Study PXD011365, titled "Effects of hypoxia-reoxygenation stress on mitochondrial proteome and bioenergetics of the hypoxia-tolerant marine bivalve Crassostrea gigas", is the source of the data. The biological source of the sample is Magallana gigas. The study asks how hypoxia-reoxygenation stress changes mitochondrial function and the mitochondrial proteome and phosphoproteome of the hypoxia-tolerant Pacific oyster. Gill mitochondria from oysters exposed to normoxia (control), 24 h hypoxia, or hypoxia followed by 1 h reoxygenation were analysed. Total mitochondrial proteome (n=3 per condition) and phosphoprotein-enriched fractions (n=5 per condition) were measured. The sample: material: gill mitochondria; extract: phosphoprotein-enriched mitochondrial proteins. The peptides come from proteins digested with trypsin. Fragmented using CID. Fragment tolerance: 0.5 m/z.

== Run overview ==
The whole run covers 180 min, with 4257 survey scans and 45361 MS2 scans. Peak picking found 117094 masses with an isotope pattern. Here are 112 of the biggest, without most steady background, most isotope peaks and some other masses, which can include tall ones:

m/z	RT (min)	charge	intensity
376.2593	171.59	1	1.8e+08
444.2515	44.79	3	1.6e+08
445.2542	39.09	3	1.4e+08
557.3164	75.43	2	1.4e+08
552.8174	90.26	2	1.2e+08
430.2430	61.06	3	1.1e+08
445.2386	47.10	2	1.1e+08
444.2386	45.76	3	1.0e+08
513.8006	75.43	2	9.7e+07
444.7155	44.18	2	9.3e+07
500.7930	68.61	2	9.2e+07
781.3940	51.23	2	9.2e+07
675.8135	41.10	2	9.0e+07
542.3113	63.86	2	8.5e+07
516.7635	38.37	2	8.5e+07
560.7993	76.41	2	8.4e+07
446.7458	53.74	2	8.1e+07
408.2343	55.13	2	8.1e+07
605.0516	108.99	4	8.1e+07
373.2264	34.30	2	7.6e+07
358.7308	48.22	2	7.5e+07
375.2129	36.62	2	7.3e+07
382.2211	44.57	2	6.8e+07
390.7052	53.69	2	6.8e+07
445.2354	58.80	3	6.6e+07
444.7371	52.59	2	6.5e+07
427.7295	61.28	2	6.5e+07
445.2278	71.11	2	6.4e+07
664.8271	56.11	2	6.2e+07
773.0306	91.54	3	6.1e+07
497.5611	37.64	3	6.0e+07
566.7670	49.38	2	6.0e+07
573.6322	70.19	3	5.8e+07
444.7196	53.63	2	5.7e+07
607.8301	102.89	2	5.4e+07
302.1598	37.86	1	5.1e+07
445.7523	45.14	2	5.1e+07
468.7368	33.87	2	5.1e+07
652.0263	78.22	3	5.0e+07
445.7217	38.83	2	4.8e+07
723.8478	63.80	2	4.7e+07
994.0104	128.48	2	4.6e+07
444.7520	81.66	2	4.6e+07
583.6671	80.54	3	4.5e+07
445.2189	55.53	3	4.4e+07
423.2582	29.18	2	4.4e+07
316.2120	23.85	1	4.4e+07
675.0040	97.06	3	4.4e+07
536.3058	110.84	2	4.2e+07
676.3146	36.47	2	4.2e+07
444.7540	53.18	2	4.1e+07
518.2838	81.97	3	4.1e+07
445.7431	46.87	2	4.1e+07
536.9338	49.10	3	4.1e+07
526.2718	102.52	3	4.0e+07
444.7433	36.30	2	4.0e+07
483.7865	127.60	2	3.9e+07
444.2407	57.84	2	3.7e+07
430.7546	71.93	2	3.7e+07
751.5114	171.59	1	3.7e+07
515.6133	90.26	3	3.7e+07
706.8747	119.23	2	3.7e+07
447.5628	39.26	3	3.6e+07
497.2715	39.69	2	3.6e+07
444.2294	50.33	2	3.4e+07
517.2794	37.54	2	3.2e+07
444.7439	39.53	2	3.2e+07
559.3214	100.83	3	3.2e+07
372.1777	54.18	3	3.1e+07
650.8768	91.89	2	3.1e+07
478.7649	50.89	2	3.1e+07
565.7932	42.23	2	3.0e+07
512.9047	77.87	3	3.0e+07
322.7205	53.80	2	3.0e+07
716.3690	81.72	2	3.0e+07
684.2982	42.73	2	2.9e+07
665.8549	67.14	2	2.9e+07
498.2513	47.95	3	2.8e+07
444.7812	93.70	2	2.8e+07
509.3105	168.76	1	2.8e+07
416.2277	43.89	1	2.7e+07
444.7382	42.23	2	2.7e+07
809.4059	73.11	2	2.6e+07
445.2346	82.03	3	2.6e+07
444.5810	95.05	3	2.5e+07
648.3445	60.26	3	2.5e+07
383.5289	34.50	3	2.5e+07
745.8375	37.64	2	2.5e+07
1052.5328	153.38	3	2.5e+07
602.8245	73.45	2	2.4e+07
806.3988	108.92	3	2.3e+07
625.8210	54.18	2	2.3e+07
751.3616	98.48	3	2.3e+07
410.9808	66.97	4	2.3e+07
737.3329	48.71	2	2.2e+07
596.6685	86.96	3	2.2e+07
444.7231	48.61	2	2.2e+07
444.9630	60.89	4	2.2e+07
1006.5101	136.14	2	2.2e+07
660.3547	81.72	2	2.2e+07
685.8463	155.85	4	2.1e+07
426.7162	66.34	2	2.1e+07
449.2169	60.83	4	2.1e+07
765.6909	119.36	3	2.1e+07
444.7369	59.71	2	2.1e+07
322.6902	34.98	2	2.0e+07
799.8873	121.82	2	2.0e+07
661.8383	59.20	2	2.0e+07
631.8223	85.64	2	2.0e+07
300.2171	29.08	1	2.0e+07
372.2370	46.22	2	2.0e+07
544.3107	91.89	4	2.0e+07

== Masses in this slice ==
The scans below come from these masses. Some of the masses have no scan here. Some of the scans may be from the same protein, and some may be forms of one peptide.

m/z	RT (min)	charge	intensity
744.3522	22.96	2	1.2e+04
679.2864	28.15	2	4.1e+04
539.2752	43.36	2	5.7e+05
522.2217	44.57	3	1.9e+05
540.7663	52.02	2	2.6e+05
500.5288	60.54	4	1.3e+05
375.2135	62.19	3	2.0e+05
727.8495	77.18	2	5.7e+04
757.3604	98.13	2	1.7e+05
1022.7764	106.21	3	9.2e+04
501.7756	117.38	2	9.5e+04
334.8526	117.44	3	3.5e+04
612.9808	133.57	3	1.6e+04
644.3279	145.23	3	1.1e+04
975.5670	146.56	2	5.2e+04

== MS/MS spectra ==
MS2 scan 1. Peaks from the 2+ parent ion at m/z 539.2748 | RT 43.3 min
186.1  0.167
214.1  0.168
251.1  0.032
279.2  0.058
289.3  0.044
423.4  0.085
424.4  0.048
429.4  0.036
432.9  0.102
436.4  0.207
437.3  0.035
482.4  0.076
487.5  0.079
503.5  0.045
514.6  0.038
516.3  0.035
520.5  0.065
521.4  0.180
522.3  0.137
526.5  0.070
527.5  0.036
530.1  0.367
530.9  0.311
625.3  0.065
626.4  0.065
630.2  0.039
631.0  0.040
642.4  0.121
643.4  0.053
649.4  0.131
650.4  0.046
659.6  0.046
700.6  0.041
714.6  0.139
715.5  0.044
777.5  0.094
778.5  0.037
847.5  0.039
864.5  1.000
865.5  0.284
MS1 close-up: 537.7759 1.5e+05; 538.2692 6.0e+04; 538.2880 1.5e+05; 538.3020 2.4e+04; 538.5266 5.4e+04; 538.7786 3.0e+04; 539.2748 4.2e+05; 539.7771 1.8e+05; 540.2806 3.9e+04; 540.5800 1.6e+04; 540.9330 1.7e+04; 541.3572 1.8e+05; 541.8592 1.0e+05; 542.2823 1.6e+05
Top candidate: NVSQNVFNR (0.99)
From: EF-hand calcium-binding domain-containing protein 6 (CGI_10014601, K1PYF0, Magallana gigas)
Peak annotations:
- y7, 864.5
- parent-H2O++, 530.1
- y7 13C, 865.5
- y3, 436.4
- b2, 214.1
- a2, 186.1
- y5, 649.4
- b6, 642.4
- y7++, 432.9
- y6, 777.5
- y8++, 482.4
- b6-NH3, 625.3
- b6 13C, 643.4
- y5 13C, 650.4
- y2, 289.3
- y7-NH3, 847.5
- y6 13C, 778.5
- b4, 429.4
- y3 13C, 437.3

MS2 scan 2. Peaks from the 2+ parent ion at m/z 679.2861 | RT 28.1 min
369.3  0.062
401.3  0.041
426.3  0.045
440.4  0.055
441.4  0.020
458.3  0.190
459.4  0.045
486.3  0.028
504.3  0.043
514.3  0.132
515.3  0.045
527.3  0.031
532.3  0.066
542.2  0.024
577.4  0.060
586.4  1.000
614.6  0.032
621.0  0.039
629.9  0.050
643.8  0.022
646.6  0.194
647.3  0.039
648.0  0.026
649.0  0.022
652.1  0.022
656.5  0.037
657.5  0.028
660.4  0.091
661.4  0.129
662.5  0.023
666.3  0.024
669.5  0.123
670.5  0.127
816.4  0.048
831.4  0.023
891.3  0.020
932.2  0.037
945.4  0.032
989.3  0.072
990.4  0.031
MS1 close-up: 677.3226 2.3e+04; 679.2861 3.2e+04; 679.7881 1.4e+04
Top candidate: ADPEEC[Carbamidomethyl]ETGPPR (0.99)
From: 3-mercaptopyruvate sulfurtransferase (CGI_10009926, K1PC69, Magallana gigas)
Peak annotations:
- y10++, 586.4
- a5, 514.3
- parent-H2O++, 670.5
- b9, 989.3
- y3, 369.3
- y7, 816.4
- y4, 426.3
- y6, 656.5
- y8, 945.4
- b9 13C, 990.4
- y5, 527.3
- b5, 542.2
- b7, 831.4

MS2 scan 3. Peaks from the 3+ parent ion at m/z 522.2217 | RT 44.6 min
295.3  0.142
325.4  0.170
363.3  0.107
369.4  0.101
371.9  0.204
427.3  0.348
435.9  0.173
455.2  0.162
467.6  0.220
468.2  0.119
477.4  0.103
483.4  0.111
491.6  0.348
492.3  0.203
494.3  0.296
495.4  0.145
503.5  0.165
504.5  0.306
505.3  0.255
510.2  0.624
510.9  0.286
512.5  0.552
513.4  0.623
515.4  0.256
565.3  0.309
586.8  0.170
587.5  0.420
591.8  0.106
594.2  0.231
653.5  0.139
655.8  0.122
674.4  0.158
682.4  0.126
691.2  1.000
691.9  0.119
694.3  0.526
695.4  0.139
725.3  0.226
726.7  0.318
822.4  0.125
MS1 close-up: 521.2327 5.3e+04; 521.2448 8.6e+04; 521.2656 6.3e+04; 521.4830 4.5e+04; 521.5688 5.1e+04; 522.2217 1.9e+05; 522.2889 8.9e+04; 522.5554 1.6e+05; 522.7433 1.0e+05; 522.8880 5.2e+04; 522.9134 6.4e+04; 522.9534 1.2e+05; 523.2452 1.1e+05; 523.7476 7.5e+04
Top candidate: EGC[Carbamidomethyl]HQMQEAFEAK (0.99)
From: EF-hand calcium-binding domain-containing protein 6 (CGI_10014601, K1PYF0, Magallana gigas)
Peak annotations:
- y6, 694.3
- b7-H2O++, 427.3
- y5, 565.3
- y4, 494.3
- b5-H2O, 594.2
- b11++, 674.4
- y6 13C, 695.4
- y7, 822.4
- b6-H2O++, 363.3
- y8++, 477.4

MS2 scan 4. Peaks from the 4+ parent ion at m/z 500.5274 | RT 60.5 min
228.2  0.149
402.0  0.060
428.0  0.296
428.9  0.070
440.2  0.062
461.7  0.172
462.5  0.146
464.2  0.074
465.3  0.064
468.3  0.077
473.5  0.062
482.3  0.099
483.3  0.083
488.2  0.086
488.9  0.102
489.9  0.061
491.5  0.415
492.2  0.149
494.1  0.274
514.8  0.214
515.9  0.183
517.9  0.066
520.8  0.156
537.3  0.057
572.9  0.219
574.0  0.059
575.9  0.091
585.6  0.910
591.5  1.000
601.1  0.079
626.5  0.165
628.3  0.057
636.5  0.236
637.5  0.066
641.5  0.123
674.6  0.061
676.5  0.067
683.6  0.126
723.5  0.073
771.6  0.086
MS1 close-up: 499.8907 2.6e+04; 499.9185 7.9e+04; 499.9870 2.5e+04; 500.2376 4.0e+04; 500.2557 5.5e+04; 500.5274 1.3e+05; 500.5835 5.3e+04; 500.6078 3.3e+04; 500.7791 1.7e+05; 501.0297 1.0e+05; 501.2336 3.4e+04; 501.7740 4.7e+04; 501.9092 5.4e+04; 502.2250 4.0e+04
Top candidate: VKPDPPNTEGQLHNVLLK (0.98)
From: Large ribosomal subunit protein bL17m (A0A8W8MP53, Magallana gigas)
Peak annotations:
- y16+++, 591.5
- y11++, 626.5
- y14+++, 520.8
- b2, 228.2
- y12++, 683.6
- y10++, 575.9
- y14-H2O++, 771.6
- y6, 723.5
- b4, 440.2
- b5, 537.3

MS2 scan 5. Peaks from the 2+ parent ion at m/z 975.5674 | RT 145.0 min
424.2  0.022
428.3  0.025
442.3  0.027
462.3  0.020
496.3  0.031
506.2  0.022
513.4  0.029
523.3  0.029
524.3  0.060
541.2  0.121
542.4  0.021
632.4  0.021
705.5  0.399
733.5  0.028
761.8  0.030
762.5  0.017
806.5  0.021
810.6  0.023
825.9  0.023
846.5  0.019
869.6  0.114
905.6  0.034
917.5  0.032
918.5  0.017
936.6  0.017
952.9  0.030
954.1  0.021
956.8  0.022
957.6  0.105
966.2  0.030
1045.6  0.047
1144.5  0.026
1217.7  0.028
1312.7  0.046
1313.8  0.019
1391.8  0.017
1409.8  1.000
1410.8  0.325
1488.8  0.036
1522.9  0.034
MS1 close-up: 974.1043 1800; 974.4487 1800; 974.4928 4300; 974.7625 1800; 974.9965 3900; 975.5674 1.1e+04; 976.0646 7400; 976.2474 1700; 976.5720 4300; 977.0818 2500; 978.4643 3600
Top candidate: LVSQLPPAVQALTGIDLSK (0.99)
From: Flotillin-2 (CGI_10024320, K1QGA2, Magallana gigas)
Peak annotations:
- y14, 1409.8
- y14++, 705.5
- y14 13C, 1410.8
- b5, 541.2
- y17++, 869.6
- b5-NH3, 524.3
- y10, 1045.6
- y13, 1312.7
- b15, 1488.8
- b9, 905.6
- y15, 1522.9
- y9, 917.5
- y15++, 761.8
- a5, 513.4
- y7, 733.5
- b12, 1217.7
- y11, 1144.5
- b4, 428.3
- b5 13C, 542.4
- y6, 632.4
- b8, 806.5
- y4, 462.3
- y13 13C, 1313.8
- y8, 846.5
- y9 13C, 918.5
- y14-H2O, 1391.8

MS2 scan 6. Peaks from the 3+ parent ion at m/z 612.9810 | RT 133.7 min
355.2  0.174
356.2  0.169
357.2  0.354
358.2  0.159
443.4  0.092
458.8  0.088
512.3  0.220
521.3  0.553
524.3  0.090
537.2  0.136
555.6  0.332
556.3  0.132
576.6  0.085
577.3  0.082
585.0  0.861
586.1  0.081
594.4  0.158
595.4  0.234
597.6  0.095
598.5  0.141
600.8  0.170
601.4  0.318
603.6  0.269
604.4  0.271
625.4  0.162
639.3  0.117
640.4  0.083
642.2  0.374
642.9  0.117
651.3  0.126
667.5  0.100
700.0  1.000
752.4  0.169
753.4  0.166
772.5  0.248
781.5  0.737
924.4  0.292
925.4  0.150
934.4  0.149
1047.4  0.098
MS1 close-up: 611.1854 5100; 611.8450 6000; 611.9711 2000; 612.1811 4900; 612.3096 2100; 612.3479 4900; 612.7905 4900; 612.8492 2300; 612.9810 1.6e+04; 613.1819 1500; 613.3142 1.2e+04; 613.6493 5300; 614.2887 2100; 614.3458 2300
Top candidate: QFYDDPSVLFISLHR (0.99)
From: histone deacetylase (A0A8W8M320, Magallana gigas)
Peak annotations:
- y12++, 700.0
- y10++, 585.0
- y13++, 781.5
- y13+++, 521.3
- y11++, 642.2
- y6, 772.5
- y4, 512.3
- y5, 625.4
- b4-NH3, 537.2
- b5-H2O, 651.3
- y7++, 443.4
- b9-H2O++, 524.3

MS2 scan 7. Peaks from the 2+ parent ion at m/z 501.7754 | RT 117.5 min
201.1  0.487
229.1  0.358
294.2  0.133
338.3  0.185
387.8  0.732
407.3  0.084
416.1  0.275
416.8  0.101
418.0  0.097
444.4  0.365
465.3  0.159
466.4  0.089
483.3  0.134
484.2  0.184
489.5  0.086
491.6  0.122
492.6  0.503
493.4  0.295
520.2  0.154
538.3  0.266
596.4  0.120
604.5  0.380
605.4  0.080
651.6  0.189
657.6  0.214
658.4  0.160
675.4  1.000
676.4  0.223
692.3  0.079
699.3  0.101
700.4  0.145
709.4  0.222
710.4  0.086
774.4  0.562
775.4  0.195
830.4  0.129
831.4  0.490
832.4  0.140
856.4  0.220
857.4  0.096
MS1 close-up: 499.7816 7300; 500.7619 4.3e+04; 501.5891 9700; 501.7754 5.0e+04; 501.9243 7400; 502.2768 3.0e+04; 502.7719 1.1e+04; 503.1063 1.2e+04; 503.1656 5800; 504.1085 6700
Top candidate: DLVHMLFK (0.99)
From: Large ribosomal subunit protein bL17m (A0A8W8MP53, Magallana gigas)
Peak annotations:
- y5, 675.4
- y6++, 387.8
- y6, 774.4
- parent-H2O++, 492.6
- a2, 201.1
- y7++, 444.4
- b2, 229.1
- y4, 538.3
- y5 13C, 676.4
- b6, 709.4
- b7, 856.4
- y6 13C, 775.4
- y5++, 338.3
- b4, 465.3
- y2, 294.2
- b7 13C, 857.4
- b6 13C, 710.4
- y3, 407.3
- b6-NH3, 692.3

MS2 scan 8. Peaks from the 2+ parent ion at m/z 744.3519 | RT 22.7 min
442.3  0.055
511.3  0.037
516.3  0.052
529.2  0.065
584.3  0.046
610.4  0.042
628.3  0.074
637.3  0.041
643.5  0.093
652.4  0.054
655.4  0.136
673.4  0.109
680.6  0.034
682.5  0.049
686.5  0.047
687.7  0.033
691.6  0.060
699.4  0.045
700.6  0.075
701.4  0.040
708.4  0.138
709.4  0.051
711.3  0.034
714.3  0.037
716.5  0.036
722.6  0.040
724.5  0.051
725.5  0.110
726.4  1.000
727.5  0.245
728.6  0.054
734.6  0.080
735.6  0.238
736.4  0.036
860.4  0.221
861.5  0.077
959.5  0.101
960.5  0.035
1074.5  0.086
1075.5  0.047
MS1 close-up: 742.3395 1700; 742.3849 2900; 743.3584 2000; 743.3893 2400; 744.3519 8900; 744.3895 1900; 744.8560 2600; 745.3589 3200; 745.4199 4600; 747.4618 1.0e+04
Top candidate: SPTQDVNPSSQEAK (0.90)
From: histone deacetylase (A0A8W8M320, Magallana gigas)
Peak annotations:
- parent-H2O++, 735.6
- y8, 860.4
- b7-NH3, 725.5
- y9, 959.5
- y12-H2O++, 643.5
- y10, 1074.5
- y8 13C, 861.5
- b6, 628.3
- b5, 529.2
- y12++, 652.4
- b7-H2O, 724.5
- y10 13C, 1075.5
- b6-H2O, 610.4
- b5-H2O, 511.3
- y9 13C, 960.5

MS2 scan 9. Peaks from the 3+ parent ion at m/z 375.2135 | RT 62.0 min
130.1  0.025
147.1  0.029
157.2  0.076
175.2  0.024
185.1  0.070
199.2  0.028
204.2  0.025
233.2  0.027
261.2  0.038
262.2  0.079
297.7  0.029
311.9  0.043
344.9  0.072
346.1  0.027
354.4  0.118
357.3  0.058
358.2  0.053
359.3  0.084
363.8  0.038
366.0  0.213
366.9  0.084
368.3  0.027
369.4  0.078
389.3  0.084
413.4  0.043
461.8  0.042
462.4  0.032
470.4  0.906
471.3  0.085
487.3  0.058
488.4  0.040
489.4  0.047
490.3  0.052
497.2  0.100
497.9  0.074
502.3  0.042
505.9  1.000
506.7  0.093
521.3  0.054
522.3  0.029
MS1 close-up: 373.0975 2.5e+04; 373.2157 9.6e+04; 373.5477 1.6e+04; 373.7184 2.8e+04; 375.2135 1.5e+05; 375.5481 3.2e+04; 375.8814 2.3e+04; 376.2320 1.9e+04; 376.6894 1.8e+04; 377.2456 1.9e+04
Top candidate: LANHWLLEK (0.99)
From: Large ribosomal subunit protein bL17m (A0A8W8MP53, Magallana gigas)
Peak annotations:
- y8++, 505.9
- y7++, 470.4
- y3, 389.3
- b6-H2O++, 359.3
- a2, 157.2
- b2, 185.1
- y4, 502.3
- y1, 147.1

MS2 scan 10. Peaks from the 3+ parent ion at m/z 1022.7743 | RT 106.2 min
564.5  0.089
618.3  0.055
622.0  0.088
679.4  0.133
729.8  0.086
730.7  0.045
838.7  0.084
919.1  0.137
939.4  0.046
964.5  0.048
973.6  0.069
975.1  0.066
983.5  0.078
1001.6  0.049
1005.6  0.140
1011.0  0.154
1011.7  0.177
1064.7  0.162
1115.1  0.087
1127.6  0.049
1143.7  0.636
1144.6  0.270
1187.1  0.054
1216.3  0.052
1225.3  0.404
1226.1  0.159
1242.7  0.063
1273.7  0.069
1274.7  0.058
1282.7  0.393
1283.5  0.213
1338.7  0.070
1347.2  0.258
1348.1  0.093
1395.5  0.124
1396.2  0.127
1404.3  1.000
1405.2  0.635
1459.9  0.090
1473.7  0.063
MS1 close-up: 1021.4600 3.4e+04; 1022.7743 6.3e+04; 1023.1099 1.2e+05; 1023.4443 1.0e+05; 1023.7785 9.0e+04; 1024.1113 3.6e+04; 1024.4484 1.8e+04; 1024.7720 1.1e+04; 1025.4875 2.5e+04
Top candidate: GSNFDPYGIC[Carbamidomethyl]C[Carbamidomethyl]DSWC[Carbamidomethyl]TIIVADMKNDK (0.60)
From: Uncharacterized protein (CGI_10006084, K1P9E2, Magallana gigas), if the peptide is right
Peak annotations:
- y23++, 1404.3
- y19++, 1143.7
- y20++, 1225.3
- y23-H2O++, 1395.5
- y18++, 1115.1
- b13, 1473.7

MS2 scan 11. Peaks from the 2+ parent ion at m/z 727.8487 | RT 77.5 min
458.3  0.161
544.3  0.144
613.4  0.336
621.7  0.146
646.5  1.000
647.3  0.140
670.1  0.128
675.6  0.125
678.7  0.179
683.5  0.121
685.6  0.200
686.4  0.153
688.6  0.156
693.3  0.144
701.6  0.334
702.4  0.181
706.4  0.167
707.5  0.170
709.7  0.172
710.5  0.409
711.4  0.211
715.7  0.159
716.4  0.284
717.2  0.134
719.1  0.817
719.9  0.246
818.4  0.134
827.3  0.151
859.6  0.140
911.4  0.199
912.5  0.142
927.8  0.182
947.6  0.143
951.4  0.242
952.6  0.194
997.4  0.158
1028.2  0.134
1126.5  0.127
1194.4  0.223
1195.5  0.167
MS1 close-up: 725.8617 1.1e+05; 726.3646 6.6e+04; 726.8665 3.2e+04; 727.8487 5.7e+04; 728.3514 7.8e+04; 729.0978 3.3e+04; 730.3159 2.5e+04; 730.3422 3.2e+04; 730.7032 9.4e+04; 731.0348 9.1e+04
Top candidate: YPGGESYQDLVAR (0.90)
From: 6-phosphofructo-2-kinase/fructose-2, 6-biphosphatase 3 (CGI_10022832, K1QSQ6, Magallana gigas)
Peak annotations:
- y12++, 646.5
- parent-H2O++, 719.1
- y6, 701.6
- y8, 951.4
- y11, 1194.4
- y11 13C, 1195.5
- y4, 458.3
- b9, 997.4

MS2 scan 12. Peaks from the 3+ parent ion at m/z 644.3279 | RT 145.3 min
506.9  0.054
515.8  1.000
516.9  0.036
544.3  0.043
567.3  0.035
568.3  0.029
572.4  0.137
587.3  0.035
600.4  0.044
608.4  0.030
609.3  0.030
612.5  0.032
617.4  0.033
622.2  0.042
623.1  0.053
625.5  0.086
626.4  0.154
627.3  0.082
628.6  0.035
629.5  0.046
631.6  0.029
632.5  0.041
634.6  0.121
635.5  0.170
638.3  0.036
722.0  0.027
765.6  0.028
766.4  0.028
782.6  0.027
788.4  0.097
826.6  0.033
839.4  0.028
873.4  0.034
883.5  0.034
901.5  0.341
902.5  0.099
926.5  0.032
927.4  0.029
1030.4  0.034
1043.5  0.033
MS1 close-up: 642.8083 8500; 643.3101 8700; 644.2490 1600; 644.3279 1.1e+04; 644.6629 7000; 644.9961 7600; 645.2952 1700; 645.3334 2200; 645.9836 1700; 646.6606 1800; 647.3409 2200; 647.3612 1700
Top candidate: FLDIADLIPQM[Oxidation]NPGGTGR (0.90)
From: EF-hand calcium-binding domain-containing protein 6 (CGI_10014601, K1PYF0, Magallana gigas)
Peak annotations:
- y10++, 515.8
- b8, 901.5
- y11++, 572.4
- b8 13C, 902.5
- b7, 788.4
- y6, 544.3
- y10, 1030.4
- y14++, 722.0

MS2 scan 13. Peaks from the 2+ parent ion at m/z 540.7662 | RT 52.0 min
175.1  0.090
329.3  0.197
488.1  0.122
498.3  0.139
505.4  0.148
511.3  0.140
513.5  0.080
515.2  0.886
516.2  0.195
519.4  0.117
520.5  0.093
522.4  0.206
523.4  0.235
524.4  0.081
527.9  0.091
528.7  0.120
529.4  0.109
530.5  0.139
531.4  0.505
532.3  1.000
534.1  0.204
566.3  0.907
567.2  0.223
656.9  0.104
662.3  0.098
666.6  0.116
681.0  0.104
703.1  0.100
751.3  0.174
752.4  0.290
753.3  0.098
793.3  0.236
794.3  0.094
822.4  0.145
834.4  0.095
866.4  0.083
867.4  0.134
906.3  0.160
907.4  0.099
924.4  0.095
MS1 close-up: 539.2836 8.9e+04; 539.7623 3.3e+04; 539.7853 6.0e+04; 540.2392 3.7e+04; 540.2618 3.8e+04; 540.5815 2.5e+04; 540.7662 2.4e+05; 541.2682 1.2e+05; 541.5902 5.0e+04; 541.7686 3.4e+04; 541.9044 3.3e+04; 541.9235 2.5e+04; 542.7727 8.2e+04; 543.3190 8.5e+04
Top candidate: RGDADFMIR (0.99)
From: EF-hand calcium-binding domain-containing protein 6 (CGI_10014601, K1PYF0, Magallana gigas)
Peak annotations:
- y4, 566.3
- b5, 515.2
- parent-H2O++, 531.4
- y6, 752.4
- b7, 793.3
- y4 13C, 567.2
- b3, 329.3
- b5 13C, 516.2
- b8, 906.3
- b5-NH3, 498.3
- y7, 867.4
- b6, 662.3
- y6 13C, 753.3
- y8, 924.4
- b7 13C, 794.3
- y1, 175.1

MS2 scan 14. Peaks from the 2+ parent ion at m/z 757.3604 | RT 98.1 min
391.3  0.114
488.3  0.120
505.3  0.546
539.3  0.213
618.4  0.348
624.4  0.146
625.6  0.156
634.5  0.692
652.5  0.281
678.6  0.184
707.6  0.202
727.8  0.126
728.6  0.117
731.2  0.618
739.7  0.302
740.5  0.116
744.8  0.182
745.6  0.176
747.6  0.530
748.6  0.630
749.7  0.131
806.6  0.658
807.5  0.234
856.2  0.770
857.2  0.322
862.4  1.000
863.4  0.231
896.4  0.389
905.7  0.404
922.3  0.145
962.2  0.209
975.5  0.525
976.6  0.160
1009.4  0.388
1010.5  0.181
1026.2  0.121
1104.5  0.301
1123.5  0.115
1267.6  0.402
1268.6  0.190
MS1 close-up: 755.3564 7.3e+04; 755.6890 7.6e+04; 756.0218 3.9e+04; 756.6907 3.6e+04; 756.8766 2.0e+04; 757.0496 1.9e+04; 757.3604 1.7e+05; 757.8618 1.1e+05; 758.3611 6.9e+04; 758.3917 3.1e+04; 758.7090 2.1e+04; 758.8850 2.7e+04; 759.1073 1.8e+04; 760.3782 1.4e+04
Top candidate: VFYELDEINSER (0.99)
From: EF-hand calcium-binding domain-containing protein 6 (CGI_10014601, K1PYF0, Magallana gigas)
Peak annotations:
- y7, 862.4
- y10++, 634.5
- parent-H2O++, 748.6
- y4, 505.3
- y8, 975.5
- y10, 1267.6
- b7, 896.4
- b8, 1009.4
- y5, 618.4
- y9, 1104.5
- b5, 652.5
- y7 13C, 863.4
- b4, 539.3
- y10 13C, 1268.6
- b8 13C, 1010.5
- y8 13C, 976.6
- a5, 624.4
- y8++ or y4-NH3, 488.3
- b9, 1123.5
- y3, 391.3

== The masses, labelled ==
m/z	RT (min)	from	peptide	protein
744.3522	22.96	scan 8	SPTQDVNPSSQEAK	histone deacetylase (A0A8W8M320)
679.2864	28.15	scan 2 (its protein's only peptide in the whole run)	ADPEEC[Carbamidomethyl]ETGPPR	3-mercaptopyruvate sulfurtransferase (K1PC69) (rests on one peptide)
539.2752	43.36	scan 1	NVSQNVFNR	EF-hand calcium-binding domain-containing protein 6 (K1PYF0)
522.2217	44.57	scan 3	EGC[Carbamidomethyl]HQMQEAFEAK	EF-hand calcium-binding domain-containing protein 6 (K1PYF0)
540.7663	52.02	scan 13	RGDADFMIR	EF-hand calcium-binding domain-containing protein 6 (K1PYF0)
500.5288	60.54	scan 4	VKPDPPNTEGQLHNVLLK	Large ribosomal subunit protein bL17m (A0A8W8MP53)
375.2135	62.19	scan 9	LANHWLLEK	Large ribosomal subunit protein bL17m (A0A8W8MP53)
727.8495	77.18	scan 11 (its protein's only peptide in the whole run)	YPGGESYQDLVAR	6-phosphofructo-2-kinase/fructose-2, 6-biphosphatase 3 (K1QSQ6) (rests on one peptide)
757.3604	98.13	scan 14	VFYELDEINSER	EF-hand calcium-binding domain-containing protein 6 (K1PYF0)
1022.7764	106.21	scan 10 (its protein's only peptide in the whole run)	GSNFDPYGIC[Carbamidomethyl]C[Carbamidomethyl]DSWC[Carbamidomethyl]TIIVADMKNDK (uncertain)	Uncharacterized protein (K1P9E2), if the peptide is right (rests on one peptide)
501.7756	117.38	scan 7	DLVHMLFK	Large ribosomal subunit protein bL17m (A0A8W8MP53)
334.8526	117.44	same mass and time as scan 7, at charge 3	DLVHMLFK	Large ribosomal subunit protein bL17m (A0A8W8MP53)
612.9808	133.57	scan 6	QFYDDPSVLFISLHR	histone deacetylase (A0A8W8M320)
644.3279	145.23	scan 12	FLDIADLIPQM[Oxidation]NPGGTGR	EF-hand calcium-binding domain-containing protein 6 (K1PYF0)
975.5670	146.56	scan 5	LVSQLPPAVQALTGIDLSK	Flotillin-2 (K1QGA2)

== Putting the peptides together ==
- Scans 1, 3, 12, 13 and 14: 5 peptides of EF-hand calcium-binding domain-containing protein 6 (CGI_10014601, K1PYF0, Magallana gigas). These scans cover residues 195-203, 268-285, 396-408, 659-670 and 737-745 of its 958 residues.
- Scans 4, 7 and 9: 3 peptides of Large ribosomal subunit protein bL17m (A0A8W8MP53, Magallana gigas). These scans cover residues 77-93 and 140-157 of its 252 residues.
- Scans 6 and 8: 2 peptides of histone deacetylase (A0A8W8M320, Magallana gigas). These scans cover residues 36-49 and 731-745 of its 930 residues.